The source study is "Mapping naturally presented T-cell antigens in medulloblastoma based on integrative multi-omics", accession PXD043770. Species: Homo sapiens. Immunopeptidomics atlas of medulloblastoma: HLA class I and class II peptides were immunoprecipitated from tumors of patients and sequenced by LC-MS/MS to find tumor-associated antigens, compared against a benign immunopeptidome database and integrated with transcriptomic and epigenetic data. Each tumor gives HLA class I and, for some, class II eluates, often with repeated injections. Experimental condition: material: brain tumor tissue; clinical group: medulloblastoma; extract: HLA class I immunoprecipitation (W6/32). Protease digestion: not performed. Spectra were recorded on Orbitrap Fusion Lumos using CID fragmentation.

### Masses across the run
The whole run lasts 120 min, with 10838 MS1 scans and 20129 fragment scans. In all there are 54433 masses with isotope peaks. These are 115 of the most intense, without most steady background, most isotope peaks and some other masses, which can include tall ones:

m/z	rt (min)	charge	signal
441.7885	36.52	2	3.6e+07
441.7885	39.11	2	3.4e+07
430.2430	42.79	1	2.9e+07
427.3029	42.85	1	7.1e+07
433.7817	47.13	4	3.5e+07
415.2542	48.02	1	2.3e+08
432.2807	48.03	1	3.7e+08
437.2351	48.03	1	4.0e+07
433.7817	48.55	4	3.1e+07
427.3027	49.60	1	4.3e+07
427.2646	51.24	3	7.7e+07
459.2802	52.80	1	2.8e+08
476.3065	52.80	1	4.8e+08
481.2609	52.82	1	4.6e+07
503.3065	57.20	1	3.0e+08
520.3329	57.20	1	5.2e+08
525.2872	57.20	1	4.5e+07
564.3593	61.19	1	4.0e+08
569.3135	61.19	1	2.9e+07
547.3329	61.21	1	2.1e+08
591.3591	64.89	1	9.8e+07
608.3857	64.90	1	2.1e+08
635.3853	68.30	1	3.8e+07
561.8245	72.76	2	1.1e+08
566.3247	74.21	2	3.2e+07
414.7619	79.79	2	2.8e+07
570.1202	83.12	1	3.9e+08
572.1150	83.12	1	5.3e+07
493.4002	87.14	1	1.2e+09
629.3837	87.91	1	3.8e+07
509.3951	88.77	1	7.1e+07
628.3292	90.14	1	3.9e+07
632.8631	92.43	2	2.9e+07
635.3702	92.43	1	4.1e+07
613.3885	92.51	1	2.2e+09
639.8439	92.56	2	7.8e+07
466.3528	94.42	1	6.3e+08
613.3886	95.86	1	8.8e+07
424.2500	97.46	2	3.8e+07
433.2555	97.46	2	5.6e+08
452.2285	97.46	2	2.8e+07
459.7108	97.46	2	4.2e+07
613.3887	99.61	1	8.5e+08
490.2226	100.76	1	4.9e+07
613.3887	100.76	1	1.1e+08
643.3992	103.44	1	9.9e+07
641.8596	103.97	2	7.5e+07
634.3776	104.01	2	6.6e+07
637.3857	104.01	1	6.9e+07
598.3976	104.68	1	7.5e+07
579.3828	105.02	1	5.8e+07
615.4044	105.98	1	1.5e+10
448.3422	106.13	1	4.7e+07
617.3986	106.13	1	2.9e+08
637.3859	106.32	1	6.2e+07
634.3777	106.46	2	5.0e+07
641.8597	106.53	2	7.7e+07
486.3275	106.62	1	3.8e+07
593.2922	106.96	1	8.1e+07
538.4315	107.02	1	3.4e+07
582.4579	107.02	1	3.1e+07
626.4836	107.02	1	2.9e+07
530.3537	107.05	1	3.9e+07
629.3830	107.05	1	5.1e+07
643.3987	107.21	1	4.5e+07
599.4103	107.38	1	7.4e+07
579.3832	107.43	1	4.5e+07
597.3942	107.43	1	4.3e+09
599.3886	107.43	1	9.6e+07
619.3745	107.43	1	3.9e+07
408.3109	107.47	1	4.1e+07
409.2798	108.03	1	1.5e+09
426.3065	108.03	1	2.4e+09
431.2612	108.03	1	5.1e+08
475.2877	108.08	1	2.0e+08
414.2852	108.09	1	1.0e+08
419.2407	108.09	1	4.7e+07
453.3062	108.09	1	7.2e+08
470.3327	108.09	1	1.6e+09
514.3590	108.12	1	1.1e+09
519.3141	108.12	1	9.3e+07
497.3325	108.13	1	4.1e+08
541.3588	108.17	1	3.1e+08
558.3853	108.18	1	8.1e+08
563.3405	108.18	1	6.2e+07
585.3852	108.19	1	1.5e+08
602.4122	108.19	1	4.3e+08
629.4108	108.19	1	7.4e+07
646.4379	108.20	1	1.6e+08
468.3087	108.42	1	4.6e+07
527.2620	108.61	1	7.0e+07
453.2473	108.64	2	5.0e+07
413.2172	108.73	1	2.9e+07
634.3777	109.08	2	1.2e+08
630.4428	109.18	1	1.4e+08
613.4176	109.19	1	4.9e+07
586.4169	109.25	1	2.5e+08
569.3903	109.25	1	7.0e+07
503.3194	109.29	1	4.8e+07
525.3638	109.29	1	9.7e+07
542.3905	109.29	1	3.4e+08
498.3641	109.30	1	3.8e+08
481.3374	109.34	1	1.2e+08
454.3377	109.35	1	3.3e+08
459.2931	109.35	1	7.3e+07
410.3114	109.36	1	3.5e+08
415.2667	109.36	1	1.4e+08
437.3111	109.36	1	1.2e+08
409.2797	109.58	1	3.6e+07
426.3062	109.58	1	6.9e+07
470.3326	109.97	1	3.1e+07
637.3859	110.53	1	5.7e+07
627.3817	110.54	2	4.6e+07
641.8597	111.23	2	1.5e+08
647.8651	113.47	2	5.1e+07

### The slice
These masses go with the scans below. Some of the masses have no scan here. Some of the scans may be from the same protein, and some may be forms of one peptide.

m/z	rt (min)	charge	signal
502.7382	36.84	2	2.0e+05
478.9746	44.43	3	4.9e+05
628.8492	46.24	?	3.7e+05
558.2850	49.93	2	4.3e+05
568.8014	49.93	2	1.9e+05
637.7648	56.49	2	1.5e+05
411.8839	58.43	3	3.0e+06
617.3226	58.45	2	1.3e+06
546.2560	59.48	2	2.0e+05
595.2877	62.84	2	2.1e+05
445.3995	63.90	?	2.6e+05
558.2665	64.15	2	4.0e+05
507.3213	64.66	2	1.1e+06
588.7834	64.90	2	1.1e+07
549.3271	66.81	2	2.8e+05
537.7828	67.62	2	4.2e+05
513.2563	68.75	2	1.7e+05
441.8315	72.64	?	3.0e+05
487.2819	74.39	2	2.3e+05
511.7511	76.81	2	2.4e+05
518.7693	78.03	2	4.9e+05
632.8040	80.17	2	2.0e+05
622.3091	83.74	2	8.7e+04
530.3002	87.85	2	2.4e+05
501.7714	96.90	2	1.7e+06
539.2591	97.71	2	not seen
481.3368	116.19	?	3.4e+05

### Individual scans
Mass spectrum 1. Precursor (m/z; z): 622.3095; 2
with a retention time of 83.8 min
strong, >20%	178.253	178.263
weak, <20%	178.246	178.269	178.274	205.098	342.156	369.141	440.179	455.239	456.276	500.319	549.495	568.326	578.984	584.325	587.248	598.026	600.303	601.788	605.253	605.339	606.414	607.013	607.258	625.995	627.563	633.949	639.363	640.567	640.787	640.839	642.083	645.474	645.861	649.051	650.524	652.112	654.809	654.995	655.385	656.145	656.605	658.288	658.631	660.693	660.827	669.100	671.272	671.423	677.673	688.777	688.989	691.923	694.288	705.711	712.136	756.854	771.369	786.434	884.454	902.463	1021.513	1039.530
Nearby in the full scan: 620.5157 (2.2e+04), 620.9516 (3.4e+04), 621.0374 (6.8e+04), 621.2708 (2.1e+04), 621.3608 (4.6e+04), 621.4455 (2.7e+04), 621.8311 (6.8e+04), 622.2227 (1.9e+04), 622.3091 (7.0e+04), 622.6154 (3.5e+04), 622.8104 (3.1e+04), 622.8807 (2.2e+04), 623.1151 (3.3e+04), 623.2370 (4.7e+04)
Annotation:
m/z 205.10: y1 +W
m/z 342.16: y2 +H
m/z 455.24: y3 +L
m/z 568.33: y4 +L
m/z 639.36: y5 +A
m/z 786.43: y6 +F
m/z 605.25: b6
m/z 902.46: b9 +ALL
m/z 1039.53: b10 +H
m/z 369.14: b4-H2O
m/z 440.18: b5-H2O
m/z 587.25: b6-H2O
m/z 658.29: b7-H2O
m/z 771.37: b8-H2O
m/z 884.45: b9-H2O
m/z 1021.51: b10-H2O
Proposed sequence: EAADAFALLHW, 99%

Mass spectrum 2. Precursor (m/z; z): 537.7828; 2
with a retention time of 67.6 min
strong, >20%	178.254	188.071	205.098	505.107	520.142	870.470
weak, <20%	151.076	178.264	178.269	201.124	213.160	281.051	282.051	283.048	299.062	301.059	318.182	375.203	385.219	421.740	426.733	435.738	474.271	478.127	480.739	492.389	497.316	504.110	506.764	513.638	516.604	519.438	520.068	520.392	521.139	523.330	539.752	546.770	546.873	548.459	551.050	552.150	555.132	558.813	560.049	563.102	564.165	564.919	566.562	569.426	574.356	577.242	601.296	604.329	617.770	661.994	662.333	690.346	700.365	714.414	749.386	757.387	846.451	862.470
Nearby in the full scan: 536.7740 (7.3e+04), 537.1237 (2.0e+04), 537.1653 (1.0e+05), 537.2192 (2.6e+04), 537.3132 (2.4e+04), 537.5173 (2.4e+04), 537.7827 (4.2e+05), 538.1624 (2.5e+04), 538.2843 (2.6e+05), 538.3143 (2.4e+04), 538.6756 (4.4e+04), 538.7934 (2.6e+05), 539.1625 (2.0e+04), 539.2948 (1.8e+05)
Annotation:
m/z 205.10: y1 +W
m/z 318.18: y2 +I
m/z 375.20: y3 +G
m/z 474.27: y4 +V
m/z 690.35: y6 +DT
m/z 846.45: y7 +R
m/z 385.22: b3 +DIR
m/z 601.30: b5 +DT
m/z 700.37: b6 +V
m/z 757.39: b7 +G
m/z 870.47: b8 +I
m/z 435.74: b8^2+
m/z 426.73: b8-H2O^2+
m/z 201.12: a2
Proposed sequence: DIRDTVGIW, 99%

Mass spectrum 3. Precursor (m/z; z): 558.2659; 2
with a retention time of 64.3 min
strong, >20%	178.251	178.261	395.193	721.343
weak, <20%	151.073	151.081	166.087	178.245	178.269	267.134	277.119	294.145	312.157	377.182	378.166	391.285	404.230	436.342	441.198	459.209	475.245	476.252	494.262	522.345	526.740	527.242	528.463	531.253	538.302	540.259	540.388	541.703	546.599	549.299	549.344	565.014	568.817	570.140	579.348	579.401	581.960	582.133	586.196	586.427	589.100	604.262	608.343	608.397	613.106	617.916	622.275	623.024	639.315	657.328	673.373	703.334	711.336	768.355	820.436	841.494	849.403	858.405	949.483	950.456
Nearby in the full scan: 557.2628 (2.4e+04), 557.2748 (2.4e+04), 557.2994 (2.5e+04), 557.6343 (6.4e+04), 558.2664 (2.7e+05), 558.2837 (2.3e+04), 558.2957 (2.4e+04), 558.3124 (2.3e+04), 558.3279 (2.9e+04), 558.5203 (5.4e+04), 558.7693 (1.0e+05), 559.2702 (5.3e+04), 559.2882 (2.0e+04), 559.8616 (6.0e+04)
Annotation:
m/z 166.09: y1 +F
m/z 267.13: y2 +T
m/z 395.19: y3 +Q
m/z 494.26: y4 +V
m/z 657.33: y5 +Y
m/z 459.21: b4
m/z 622.28: b5 +Y
m/z 721.34: b6 +V
m/z 849.40: b7 +Q
m/z 950.46: b8 +T
m/z 377.18: y3-H2O
m/z 378.17: y3-NH3
m/z 476.25: y4-H2O
m/z 639.32: y5-H2O
m/z 768.36: y6-H2O
m/z 312.16: b3-H2O
m/z 441.20: b4-H2O
m/z 604.26: b5-H2O
m/z 703.33: b6-H2O
Proposed sequence: ESIEYVQTF, 99%

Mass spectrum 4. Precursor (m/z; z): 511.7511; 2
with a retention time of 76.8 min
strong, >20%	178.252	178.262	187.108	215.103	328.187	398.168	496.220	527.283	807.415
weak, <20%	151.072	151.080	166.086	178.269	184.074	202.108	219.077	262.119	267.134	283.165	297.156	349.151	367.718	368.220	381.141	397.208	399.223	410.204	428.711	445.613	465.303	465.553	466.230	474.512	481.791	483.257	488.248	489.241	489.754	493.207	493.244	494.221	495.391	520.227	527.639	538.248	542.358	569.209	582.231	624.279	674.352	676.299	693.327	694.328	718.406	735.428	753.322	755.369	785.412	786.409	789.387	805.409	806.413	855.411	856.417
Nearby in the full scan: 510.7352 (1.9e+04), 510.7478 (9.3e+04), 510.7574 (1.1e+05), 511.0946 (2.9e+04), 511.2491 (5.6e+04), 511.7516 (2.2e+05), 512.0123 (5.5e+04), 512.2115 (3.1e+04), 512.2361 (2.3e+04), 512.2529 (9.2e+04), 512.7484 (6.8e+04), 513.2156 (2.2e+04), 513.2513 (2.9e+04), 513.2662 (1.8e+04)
Annotation:
m/z 262.12: y2 +GW
m/z 349.15: y3 +S
m/z 496.22: y4 +F
m/z 624.28: y6 +GA
m/z 753.32: y7 +E
m/z 399.22: b4
m/z 527.28: b6 +GA
m/z 674.35: b7 +F
Proposed sequence: GIVEGAFSGW, 99%

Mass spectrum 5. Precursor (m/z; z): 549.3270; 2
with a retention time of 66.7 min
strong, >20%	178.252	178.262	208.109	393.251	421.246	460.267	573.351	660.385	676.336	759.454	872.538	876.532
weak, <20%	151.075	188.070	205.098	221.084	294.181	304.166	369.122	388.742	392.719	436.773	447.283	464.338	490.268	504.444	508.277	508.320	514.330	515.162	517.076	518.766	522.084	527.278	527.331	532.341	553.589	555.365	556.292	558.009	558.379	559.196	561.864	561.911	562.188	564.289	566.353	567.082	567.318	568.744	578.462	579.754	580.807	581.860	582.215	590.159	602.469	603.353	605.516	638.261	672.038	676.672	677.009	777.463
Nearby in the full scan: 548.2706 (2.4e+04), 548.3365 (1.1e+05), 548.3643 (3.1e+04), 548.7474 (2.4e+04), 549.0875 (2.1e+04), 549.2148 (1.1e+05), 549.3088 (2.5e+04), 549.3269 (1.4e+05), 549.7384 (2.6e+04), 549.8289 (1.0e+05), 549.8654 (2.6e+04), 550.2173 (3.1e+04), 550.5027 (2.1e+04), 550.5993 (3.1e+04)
Annotation:
m/z 205.10: y1 +W
m/z 304.17: y2 +V
m/z 460.27: y3 +R
m/z 573.35: y4 +I
m/z 660.39: y5 +S
m/z 759.45: y6 +V
m/z 872.54: y7 +I
m/z 436.77: y7^2+
m/z 447.28: b8^2+
m/z 208.11: b2-H2O
m/z 421.25: b4-NH3
m/z 508.28: b5-NH3
m/z 777.46: b7-NH3
m/z 388.74: b7-H2O^2+
m/z 876.53: b8-NH3
Proposed sequence: QPIVSIRVW, 99%

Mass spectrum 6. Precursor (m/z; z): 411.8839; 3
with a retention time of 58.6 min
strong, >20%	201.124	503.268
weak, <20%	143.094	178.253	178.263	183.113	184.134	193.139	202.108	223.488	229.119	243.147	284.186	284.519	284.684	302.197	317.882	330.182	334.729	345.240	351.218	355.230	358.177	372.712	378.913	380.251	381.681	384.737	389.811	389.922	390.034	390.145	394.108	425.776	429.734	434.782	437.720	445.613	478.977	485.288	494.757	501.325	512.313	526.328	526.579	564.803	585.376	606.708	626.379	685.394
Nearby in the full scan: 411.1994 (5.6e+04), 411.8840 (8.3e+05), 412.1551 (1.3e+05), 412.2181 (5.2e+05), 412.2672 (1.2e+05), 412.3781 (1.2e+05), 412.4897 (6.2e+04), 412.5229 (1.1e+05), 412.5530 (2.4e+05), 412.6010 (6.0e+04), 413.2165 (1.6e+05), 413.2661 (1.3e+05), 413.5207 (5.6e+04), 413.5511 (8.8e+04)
Annotation:
m/z 372.71: y6^2+
m/z 429.73: y7^2+ +N
m/z 503.27: y8^2+ +F
m/z 229.12: b2 +DL
m/z 494.76: y8-NH3^2+
m/z 358.18: b3-H2O
m/z 201.12: a2
Proposed sequence: DLFNGRYHVI, 90%

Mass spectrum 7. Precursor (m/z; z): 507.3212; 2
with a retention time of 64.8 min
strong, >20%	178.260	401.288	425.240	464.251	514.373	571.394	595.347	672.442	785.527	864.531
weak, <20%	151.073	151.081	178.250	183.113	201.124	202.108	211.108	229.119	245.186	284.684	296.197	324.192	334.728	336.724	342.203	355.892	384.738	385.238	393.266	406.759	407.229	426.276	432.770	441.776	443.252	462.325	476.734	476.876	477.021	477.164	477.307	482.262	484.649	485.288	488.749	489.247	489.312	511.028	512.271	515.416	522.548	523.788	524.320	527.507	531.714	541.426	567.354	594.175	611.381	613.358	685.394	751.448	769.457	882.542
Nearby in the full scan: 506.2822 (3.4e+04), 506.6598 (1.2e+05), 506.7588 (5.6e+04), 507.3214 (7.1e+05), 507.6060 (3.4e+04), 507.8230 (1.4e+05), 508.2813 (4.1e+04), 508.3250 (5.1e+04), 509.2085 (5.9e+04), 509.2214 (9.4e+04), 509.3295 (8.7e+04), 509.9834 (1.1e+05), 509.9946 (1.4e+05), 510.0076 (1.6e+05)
Annotation:
m/z 245.19: y2 +II
m/z 401.29: y3 +R
m/z 514.37: y4 +I
m/z 571.39: y5 +G
m/z 672.44: y6 +T
m/z 336.72: y6^2+
m/z 785.53: y7 +I
m/z 393.27: y7^2+
m/z 229.12: b2 +EV
m/z 342.20: b3 +I
m/z 443.25: b4 +T
m/z 613.36: b6 +GI
m/z 769.46: b7 +R
m/z 882.54: b8 +I
m/z 441.78: b8^2+
m/z 211.11: b2-H2O
m/z 324.19: b3-H2O
m/z 425.24: b4-H2O
m/z 482.26: b5-H2O
m/z 595.35: b6-H2O
m/z 751.45: b7-H2O
m/z 864.53: b8-H2O
m/z 432.77: b8-H2O^2+
m/z 201.12: a2
Proposed sequence: EVITGIRII, 99%

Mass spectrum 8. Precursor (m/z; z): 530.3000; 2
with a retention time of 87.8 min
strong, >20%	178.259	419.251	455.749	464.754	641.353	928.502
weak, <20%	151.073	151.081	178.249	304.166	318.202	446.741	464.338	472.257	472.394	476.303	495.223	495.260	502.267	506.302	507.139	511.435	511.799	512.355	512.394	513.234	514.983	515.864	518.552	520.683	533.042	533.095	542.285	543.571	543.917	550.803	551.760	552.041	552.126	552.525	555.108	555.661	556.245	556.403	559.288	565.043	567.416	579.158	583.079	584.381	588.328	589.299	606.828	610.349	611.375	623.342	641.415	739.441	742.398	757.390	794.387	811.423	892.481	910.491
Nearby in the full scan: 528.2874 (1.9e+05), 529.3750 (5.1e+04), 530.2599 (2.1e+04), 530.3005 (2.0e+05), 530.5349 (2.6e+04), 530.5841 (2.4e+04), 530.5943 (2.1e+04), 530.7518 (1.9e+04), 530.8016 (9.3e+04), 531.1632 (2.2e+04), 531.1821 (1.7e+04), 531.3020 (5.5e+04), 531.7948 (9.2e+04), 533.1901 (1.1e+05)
Annotation:
m/z 318.20: y3 +SVL
m/z 419.25: y4 +T
m/z 542.29: b5
m/z 641.35: b6 +V
m/z 742.40: b7 +T
m/z 928.50: b9 +SV
m/z 623.34: b6-H2O
m/z 811.42: b8-H2O
m/z 910.49: b9-H2O
Proposed sequence: EIADLVTSVL, 90%
Another precursor seems to contribute: GVFPASPLSW [z=2] - b3 304.17, b5 472.26, y4 502.27, b6 559.29, y5 589.30, y7 757.39

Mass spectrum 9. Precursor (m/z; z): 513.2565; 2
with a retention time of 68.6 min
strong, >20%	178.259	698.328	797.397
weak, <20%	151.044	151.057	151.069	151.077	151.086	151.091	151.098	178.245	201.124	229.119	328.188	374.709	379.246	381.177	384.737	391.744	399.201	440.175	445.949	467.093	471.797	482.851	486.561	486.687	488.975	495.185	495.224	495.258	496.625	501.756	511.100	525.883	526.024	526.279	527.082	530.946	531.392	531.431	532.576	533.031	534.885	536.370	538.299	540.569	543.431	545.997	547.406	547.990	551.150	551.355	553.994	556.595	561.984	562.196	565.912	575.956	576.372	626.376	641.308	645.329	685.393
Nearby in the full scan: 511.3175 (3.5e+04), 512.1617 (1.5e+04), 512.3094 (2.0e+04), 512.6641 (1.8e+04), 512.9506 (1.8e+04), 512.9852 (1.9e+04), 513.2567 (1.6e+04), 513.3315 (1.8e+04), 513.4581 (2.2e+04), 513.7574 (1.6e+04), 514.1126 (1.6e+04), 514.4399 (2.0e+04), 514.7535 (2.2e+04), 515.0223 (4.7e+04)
Annotation:
m/z 526.28: y4
m/z 641.31: y5 +D
m/z 698.33: y6 +G
m/z 797.40: y7 +V
m/z 399.20: y7^2+
m/z 229.12: b2 +DI
m/z 328.19: b3 +V
m/z 201.12: a2
Proposed sequence: DIVGDFRGF, 99%

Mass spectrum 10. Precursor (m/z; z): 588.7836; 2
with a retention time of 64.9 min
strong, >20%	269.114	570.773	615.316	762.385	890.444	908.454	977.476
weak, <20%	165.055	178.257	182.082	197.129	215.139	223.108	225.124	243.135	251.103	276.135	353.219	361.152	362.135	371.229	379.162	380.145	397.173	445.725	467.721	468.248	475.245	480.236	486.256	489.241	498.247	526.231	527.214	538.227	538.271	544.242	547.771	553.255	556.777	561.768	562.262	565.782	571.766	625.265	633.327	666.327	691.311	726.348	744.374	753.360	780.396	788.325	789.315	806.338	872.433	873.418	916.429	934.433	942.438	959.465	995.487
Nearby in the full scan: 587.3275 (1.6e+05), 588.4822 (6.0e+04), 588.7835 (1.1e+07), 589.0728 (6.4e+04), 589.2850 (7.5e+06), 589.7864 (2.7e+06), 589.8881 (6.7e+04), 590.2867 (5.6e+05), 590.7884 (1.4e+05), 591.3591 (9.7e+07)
Annotation:
m/z 182.08: y1 +Y
m/z 269.11: y2 +S
m/z 397.17: y3 +Q
m/z 544.24: y4 +F
m/z 691.31: y5 +F
m/z 806.34: y6 +D
m/z 934.43: y7 +K
m/z 467.72: y7^2+
m/z 243.14: b2 +EL
m/z 371.23: b3 +K
m/z 486.26: b4 +D
m/z 633.33: b5 +F
m/z 780.40: b6 +F
m/z 908.45: b7 +Q
m/z 995.49: b8 +S
m/z 498.25: b8^2+
m/z 251.10: y2-H2O
m/z 379.16: y3-H2O
m/z 380.15: y3-NH3
m/z 526.23: y4-H2O
m/z 527.21: y4-NH3
m/z 788.33: y6-H2O
m/z 789.32: y6-NH3
m/z 916.43: y7-H2O
m/z 225.12: b2-H2O
m/z 353.22: b3-H2O
m/z 468.25: b4-H2O
m/z 615.32: b5-H2O
m/z 762.39: b6-H2O
m/z 890.44: b7-H2O
m/z 445.73: b7-H2O^2+
m/z 977.48: b8-H2O
m/z 489.24: b8-H2O^2+
m/z 215.14: a2
m/z 276.14: int(FQ)
m/z 538.23: int(DFFQ)
m/z 538.27: int(KDFF)
Proposed sequence: ELKDFFQSY, 99%

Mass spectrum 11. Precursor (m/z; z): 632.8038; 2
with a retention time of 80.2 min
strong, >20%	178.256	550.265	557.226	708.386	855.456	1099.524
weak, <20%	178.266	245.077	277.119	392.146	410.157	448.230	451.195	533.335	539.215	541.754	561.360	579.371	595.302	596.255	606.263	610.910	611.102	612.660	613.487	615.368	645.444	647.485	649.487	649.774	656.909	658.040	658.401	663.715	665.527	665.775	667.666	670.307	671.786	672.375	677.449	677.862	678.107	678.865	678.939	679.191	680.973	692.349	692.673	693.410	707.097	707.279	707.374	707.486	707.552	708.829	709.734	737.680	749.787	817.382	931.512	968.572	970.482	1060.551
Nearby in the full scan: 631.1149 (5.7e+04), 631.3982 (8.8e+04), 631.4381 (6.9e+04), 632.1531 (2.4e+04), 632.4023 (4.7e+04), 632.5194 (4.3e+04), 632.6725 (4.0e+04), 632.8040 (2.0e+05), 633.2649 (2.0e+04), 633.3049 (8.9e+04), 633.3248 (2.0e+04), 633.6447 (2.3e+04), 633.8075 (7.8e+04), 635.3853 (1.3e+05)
Annotation:
m/z 410.16: y3 +DEF
m/z 557.23: y4 +F
m/z 670.31: y5 +I
m/z 817.38: y6 +F
m/z 448.23: b4
m/z 595.30: b5 +F
m/z 708.39: b6 +I
m/z 855.46: b7 +F
m/z 970.48: b8 +D
m/z 1099.52: b9 +E
m/z 550.27: b9^2+
m/z 277.12: y2-H2O
m/z 392.15: y3-H2O
m/z 539.22: y4-H2O
m/z 541.75: b9-NH3^2+
m/z 245.08: int(DE)
Proposed sequence: HVPNFIFDEF, 99%

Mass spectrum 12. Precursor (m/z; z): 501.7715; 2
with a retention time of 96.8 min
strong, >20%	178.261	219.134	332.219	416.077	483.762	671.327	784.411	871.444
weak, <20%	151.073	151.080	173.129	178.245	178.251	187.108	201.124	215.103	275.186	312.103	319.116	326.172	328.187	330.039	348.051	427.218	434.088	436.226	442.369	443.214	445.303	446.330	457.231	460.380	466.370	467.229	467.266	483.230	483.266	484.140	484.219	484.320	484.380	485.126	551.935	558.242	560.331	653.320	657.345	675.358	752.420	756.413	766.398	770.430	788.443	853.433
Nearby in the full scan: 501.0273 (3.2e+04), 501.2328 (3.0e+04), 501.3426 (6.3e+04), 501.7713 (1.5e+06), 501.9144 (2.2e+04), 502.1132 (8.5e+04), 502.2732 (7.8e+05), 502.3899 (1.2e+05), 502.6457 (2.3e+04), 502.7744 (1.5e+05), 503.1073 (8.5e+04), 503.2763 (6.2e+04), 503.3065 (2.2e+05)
Annotation:
m/z 219.13: y2 +SL
m/z 332.22: y3 +I
m/z 445.30: y4 +I
m/z 560.33: y5 +D
m/z 675.36: y6 +D
m/z 788.44: y7 +I
m/z 215.10: b2 +DV
m/z 328.19: b3 +I
m/z 443.21: b4 +D
m/z 558.24: b5 +D
m/z 671.33: b6 +I
m/z 784.41: b7 +I
m/z 871.44: b8 +S
m/z 201.12: y2-H2O
m/z 657.35: y6-H2O
m/z 770.43: y7-H2O
m/z 653.32: b6-H2O
m/z 766.40: b7-H2O
m/z 853.43: b8-H2O
m/z 187.11: a2
m/z 756.41: a7
m/z 457.23: int(IDDI)
Proposed sequence: DVIDDIISL, 99%

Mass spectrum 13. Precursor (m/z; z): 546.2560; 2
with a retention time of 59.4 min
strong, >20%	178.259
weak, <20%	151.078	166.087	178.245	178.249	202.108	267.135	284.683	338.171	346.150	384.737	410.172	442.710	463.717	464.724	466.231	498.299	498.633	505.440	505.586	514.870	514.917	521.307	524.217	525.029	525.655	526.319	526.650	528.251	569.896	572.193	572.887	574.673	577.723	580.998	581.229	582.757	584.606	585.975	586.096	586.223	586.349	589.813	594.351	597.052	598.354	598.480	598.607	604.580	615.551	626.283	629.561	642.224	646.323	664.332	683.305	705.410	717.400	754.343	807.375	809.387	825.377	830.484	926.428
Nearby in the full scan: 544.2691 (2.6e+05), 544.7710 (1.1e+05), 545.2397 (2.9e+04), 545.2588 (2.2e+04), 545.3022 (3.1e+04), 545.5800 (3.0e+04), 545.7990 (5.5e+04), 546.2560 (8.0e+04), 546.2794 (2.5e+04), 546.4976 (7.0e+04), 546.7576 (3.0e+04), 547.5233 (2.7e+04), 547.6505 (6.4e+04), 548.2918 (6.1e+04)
Annotation:
m/z 166.09: y1 +F
m/z 267.14: y2 +T
m/z 338.17: y3 +A
m/z 466.23: y5 +GA
m/z 664.33: y7 +PT
m/z 626.28: b5
m/z 683.31: b6 +G
m/z 754.34: b7 +A
m/z 825.38: b8 +A
m/z 926.43: b9 +T
m/z 646.32: y7-H2O
m/z 809.39: y8-H2O
m/z 410.17: b3-H2O
m/z 807.38: b8-H2O
Proposed sequence: YTYPTGAATF, 99%

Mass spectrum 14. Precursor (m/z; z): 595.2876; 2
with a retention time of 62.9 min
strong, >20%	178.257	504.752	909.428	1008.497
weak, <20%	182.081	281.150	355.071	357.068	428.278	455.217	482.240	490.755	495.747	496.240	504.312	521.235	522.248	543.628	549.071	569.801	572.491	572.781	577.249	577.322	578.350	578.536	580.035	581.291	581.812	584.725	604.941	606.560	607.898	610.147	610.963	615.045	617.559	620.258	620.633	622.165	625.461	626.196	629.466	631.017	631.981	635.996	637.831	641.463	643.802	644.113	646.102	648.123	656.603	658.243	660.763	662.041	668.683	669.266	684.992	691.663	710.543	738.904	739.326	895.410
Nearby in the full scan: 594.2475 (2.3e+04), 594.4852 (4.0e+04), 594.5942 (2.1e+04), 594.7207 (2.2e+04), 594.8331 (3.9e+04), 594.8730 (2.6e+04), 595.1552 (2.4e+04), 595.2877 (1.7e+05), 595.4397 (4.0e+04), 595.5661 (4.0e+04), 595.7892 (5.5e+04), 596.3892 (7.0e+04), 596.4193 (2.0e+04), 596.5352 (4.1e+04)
Annotation:
m/z 182.08: y1 +Y
m/z 281.15: y2 +V
m/z 739.33: b5
m/z 909.43: b7 +GL
m/z 455.22: b7^2+
m/z 1008.50: b8 +V
m/z 504.75: b8^2+
m/z 495.75: b8-H2O^2+
m/z 496.24: b8-NH3^2+
Proposed sequence: YHFYQGLVY, 90%

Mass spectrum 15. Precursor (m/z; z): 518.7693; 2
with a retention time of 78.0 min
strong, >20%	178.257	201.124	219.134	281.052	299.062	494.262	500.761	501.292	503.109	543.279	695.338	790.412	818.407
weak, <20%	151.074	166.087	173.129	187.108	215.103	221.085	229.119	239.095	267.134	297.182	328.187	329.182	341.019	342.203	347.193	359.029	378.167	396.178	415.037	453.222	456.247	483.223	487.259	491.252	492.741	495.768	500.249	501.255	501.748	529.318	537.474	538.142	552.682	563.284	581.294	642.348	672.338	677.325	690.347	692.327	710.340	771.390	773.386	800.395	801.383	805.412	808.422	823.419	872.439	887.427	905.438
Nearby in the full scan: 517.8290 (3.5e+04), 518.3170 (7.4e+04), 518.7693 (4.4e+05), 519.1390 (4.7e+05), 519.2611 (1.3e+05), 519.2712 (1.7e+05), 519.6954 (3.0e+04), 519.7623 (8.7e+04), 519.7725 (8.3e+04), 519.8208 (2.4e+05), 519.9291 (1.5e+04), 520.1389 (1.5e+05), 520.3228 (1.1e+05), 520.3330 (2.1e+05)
Annotation:
m/z 219.13: y2 +SI
m/z 347.19: y3 +Q
m/z 494.26: y4 +F
m/z 581.29: y5 +S
m/z 695.34: y6 +N
m/z 808.42: y7 +I
m/z 229.12: b2 +DI
m/z 342.20: b3 +I
m/z 456.25: b4 +N
m/z 543.28: b5 +S
m/z 690.35: b6 +F
m/z 818.41: b7 +Q
m/z 905.44: b8 +S
m/z 329.18: y3-H2O
m/z 563.28: y5-H2O
m/z 677.33: y6-H2O
m/z 790.41: y7-H2O
m/z 672.34: b6-H2O
m/z 800.40: b7-H2O
m/z 801.38: b7-NH3
m/z 887.43: b8-H2O
m/z 201.12: a2
Proposed sequence: DIINSFQSI, 99%
Another precursor seems to contribute: DVISNIETF [z=2] - y1 166.09, b2 215.10, y2 267.13, b3 328.19, y3 396.18, b6 642.35, y6 710.34, b7 771.39, y7 823.42, b8 872.44

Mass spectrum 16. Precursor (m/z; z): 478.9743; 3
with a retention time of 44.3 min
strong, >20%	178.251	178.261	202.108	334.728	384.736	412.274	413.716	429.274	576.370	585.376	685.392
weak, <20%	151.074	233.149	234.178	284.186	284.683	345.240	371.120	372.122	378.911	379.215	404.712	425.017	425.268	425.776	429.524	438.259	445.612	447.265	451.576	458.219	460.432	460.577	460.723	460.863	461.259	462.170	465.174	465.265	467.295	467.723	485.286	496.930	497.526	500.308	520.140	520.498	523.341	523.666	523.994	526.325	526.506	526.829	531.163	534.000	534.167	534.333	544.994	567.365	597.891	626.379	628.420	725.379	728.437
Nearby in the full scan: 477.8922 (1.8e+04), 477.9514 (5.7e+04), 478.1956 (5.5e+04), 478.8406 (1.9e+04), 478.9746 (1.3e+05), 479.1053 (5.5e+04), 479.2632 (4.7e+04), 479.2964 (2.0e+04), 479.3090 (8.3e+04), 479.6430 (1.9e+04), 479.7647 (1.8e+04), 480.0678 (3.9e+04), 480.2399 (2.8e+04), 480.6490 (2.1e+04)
Annotation: -
Proposed sequence: not identified

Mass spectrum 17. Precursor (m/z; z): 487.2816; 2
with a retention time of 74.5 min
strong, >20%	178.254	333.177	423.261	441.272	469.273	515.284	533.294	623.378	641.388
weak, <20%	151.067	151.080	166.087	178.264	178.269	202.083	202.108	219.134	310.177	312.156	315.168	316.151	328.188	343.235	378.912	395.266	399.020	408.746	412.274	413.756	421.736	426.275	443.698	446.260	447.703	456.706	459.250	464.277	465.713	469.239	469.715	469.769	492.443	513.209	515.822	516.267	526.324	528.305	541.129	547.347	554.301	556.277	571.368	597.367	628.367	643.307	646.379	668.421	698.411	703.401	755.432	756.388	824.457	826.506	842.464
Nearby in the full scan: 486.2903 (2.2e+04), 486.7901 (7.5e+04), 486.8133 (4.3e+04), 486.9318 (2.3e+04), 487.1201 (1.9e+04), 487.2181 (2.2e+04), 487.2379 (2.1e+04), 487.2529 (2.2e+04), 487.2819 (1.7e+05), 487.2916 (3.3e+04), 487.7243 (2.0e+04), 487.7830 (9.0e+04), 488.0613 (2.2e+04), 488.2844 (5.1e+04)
Annotation:
m/z 219.13: y2 +SL
m/z 333.18: y3 +N
m/z 446.26: y4 +I
m/z 533.29: y5 +S
m/z 646.38: y6 +I
m/z 328.19: b3 +EVV
m/z 441.27: b4 +I
m/z 528.31: b5 +S
m/z 641.39: b6 +I
m/z 755.43: b7 +N
m/z 842.46: b8 +S
m/z 315.17: y3-H2O
m/z 316.15: y3-NH3
m/z 515.28: y5-H2O
m/z 516.27: y5-NH3
m/z 628.37: y6-H2O
m/z 826.51: y8-H2O
m/z 310.18: b3-H2O
m/z 423.26: b4-H2O
m/z 623.38: b6-H2O
m/z 824.46: b8-H2O
m/z 202.08: int(NS)
Proposed sequence: EVVISINSL, 99%

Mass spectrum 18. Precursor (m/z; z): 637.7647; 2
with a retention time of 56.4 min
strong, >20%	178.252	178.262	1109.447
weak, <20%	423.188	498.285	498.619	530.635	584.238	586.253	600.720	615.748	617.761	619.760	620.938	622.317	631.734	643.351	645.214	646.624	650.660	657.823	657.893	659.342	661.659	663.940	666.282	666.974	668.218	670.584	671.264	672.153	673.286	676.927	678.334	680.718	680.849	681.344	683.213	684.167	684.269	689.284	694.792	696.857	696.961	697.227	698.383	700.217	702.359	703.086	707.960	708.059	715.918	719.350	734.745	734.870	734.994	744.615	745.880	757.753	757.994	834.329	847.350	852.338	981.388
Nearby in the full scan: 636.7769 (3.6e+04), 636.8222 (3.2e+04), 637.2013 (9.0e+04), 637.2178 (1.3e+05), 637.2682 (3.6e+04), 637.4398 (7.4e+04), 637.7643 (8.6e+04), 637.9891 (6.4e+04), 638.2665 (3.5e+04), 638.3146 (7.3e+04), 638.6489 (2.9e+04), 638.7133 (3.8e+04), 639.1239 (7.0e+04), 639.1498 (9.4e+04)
Annotation:
m/z 423.19: y3 +EQF
m/z 586.25: y4 +Y
m/z 673.29: y5 +S
m/z 847.35: y7 +SS
m/z 689.28: b6
m/z 852.34: b7 +Y
m/z 981.39: b8 +E
m/z 1109.45: b9 +Q
m/z 584.24: b5-H2O
m/z 671.26: b6-H2O
m/z 834.33: b7-H2O
Proposed sequence: YTYSSSYEQF, 99%

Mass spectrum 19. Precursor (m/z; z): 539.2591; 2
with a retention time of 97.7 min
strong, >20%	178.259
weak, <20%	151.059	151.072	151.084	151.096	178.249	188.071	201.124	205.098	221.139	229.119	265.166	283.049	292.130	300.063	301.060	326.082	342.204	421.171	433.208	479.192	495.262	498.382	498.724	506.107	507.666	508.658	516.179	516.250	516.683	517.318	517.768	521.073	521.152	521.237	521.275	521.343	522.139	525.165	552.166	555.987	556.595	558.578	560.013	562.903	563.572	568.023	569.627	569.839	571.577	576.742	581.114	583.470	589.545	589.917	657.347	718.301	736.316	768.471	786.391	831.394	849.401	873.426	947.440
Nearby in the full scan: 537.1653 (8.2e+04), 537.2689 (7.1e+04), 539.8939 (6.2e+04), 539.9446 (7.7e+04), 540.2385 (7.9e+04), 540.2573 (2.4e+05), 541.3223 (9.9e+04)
Annotation:
m/z 205.10: y1 +W
m/z 292.13: y2 +S
m/z 421.17: y3 +E
m/z 736.32: y6 +SDL
m/z 849.40: y7 +I
m/z 229.12: b2 +DI
m/z 342.20: b3 +I
m/z 657.35: b6 +SDL
m/z 786.39: b7 +E
m/z 873.43: b8 +S
m/z 516.25: y4-H2O
m/z 718.30: y6-H2O
m/z 831.39: y7-H2O
m/z 201.12: a2
Proposed sequence: DIISDLESW, 99%

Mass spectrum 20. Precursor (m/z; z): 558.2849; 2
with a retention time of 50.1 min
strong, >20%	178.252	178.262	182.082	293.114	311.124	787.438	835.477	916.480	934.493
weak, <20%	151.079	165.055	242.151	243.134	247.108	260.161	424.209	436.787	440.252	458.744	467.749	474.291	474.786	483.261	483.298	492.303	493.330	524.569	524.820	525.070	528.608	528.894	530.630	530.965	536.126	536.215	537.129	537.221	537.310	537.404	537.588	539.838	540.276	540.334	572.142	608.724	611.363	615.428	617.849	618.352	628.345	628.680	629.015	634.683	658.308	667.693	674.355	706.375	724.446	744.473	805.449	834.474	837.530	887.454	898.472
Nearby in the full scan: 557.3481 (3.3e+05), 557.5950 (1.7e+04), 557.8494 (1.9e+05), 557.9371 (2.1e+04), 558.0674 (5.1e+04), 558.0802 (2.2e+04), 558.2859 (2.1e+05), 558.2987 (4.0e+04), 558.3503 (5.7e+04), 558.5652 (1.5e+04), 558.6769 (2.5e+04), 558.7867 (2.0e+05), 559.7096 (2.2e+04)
Annotation:
m/z 182.08: y1 +Y
m/z 311.12: y2 +E
m/z 424.21: y3 +I
m/z 658.31: y5 +SF
m/z 887.45: y7 +TK
m/z 805.45: b7
m/z 934.49: b8 +E
m/z 467.75: b8^2+
m/z 293.11: y2-H2O
m/z 440.25: b4-H2O
m/z 674.36: b6-H2O
m/z 787.44: b7-H2O
m/z 916.48: b8-H2O
m/z 458.74: b8-H2O^2+
m/z 243.13: int(IE)
Proposed sequence: EVTKSFIEY, 99%

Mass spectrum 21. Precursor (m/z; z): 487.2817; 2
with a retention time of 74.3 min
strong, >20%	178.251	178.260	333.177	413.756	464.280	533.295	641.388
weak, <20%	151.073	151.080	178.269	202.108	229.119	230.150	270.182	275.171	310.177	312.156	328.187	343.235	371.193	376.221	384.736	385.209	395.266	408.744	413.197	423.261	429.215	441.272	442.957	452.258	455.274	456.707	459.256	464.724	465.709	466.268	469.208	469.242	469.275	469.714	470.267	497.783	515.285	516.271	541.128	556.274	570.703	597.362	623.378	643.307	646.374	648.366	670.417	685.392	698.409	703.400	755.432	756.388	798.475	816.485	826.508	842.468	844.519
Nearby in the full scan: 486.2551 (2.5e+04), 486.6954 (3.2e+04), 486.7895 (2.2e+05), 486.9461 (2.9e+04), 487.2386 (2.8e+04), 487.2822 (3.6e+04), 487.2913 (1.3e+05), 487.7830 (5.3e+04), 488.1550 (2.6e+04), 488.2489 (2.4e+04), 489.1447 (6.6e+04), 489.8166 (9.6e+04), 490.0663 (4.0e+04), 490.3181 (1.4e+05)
The same precursor as scan 17 and at about the same time. The peaks in common include that scan's b3, b4, b6, b7, b8, y3, y5 and y6.
Annotation:
m/z 333.18: y3 +NSL
m/z 533.30: y5 +SI
m/z 646.37: y6 +I
m/z 844.52: y8 +VV
m/z 229.12: b2 +EV
m/z 328.19: b3 +V
m/z 441.27: b4 +I
m/z 641.39: b6 +SI
m/z 755.43: b7 +N
m/z 842.47: b8 +S
m/z 515.29: y5-H2O
m/z 516.27: y5-NH3
m/z 826.51: y8-H2O
m/z 310.18: b3-H2O
m/z 423.26: b4-H2O
m/z 623.38: b6-H2O
Proposed sequence: EVVISINSL, 90% or EVVIISGTGV, 10%

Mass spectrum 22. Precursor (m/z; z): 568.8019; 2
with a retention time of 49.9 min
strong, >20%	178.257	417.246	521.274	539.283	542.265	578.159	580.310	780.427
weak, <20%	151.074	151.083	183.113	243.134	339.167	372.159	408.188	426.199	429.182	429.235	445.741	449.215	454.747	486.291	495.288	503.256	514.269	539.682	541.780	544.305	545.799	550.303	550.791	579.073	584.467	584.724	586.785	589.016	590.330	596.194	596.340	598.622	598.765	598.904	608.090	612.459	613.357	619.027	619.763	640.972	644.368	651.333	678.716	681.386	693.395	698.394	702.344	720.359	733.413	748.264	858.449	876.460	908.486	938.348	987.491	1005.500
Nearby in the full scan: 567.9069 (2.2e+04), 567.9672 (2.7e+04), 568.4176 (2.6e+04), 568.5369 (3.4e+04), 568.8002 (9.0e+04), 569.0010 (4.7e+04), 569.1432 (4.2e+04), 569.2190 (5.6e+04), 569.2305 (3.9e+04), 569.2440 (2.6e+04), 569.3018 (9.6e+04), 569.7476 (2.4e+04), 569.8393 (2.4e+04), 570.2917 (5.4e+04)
Annotation:
m/z 417.25: y3 +REI
m/z 580.31: y4 +Y
m/z 693.40: y5 +L
m/z 780.43: y6 +S
m/z 908.49: y7 +Q
m/z 454.75: y7^2+
m/z 720.36: b6
m/z 876.46: b7 +R
m/z 1005.50: b8 +E
m/z 503.26: b8^2+
m/z 243.13: y2-H2O
m/z 445.74: y7-H2O^2+
m/z 339.17: b3-H2O
m/z 426.20: b4-H2O
m/z 539.28: b5-H2O
m/z 702.34: b6-H2O
m/z 858.45: b7-H2O
m/z 987.49: b8-H2O
m/z 449.22: int(YRE)
Proposed sequence: EVQSLYREI, 99%

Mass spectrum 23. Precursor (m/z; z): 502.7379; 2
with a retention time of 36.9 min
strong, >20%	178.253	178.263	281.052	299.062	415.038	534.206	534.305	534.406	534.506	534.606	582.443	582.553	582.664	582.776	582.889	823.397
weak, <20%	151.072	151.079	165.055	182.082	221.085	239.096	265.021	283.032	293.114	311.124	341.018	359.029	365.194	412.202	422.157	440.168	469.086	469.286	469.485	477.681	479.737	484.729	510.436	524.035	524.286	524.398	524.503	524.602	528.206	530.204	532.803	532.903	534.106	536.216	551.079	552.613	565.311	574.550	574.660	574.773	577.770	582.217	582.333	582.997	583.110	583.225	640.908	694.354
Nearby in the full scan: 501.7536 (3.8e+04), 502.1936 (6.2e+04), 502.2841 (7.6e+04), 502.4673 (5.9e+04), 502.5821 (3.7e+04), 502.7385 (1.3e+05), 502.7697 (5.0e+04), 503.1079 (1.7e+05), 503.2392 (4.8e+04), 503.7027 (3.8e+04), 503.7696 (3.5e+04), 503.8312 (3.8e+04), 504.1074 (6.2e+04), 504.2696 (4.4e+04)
Annotation:
m/z 182.08: y1 +Y
m/z 311.12: y2 +E
m/z 440.17: y3 +E
m/z 365.19: b4
m/z 565.31: b6 +SI
m/z 694.35: b7 +E
m/z 823.40: b8 +E
m/z 412.20: b8^2+
m/z 293.11: y2-H2O
m/z 422.16: y3-H2O
Proposed sequence: GHAVSIEEY, 90%

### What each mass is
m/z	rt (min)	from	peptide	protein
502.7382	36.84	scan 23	GHAVSIEEY	ZEB2
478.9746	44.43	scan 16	not assigned	-
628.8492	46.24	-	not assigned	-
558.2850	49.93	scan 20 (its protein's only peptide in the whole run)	EVTKSFIEY	KIF1A (rests on one peptide)
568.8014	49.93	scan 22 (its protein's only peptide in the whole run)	EVQSLYREI	RAD50 (rests on one peptide)
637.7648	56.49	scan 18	YTYSSSYEQF	SRPK2
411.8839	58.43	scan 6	DLFNGRYHVI	SRPK2 (or a close relative)
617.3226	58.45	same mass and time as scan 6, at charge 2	DLFNGRYHVI	SRPK2 (or a close relative)
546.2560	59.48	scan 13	YTYPTGAATF	ZEB2
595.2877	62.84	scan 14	YHFYQGLVY	HUWE1
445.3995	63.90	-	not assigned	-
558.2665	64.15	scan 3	ESIEYVQTF	PPP4R3B (or a close relative)
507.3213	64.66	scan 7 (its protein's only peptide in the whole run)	EVITGIRII	ABCC4 (rests on one peptide)
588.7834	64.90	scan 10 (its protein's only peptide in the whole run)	ELKDFFQSY	G3BP1 (rests on one peptide)
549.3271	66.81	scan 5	QPIVSIRVW	APBB2
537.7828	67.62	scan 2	DIRDTVGIW	APBB2
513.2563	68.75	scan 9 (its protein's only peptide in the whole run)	DIVGDFRGF	ENOSF1 (rests on one peptide)
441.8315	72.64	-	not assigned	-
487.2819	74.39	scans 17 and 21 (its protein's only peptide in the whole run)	EVVISINSL	GANC (rests on one peptide)
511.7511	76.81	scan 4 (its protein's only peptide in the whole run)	GIVEGAFSGW	TOPBP1 (rests on one peptide)
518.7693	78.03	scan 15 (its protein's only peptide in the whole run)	DIINSFQSI	GTF2H1 (rests on one peptide)
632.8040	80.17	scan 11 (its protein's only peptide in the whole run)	HVPNFIFDEF	WASHC5 (rests on one peptide)
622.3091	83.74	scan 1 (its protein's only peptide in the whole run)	EAADAFALLHW	EXOC3L1 (rests on one peptide)
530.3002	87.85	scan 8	EIADLVTSVL	PPP4R3B
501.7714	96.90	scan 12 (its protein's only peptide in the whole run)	DVIDDIISL	MITF (rests on one peptide)
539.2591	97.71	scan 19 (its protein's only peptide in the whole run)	DIISDLESW	TRIO (rests on one peptide)
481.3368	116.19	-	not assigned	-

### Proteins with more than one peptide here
- Scans 2 and 5: 2 peptides of Amyloid beta precursor protein binding family B member 2 (APBB2, Q92870). These scans cover residues 456-464 and 493-501 of its 758 residues.
- Scans 3 and 8: 2 peptides of Serine/threonine-protein phosphatase 4 regulatory subunit 3B (PPP4R3B, Q5MIZ7). These scans cover residues 144-153 and 664-672 of its 849 residues. 1 of the peptides could also come from a close relative.
- Scans 6 and 18: 2 peptides of SRSF protein kinase 2 (SRPK2, P78362). These scans cover residues 75-84 and 425-434 of its 688 residues. 1 of the peptides could also come from a close relative.
- Scans 13 and 23: 2 peptides of Zinc finger E-box-binding homeobox 2 (ZEB2, O60315). These scans cover residues 158-166 and 937-946 of its 1214 residues.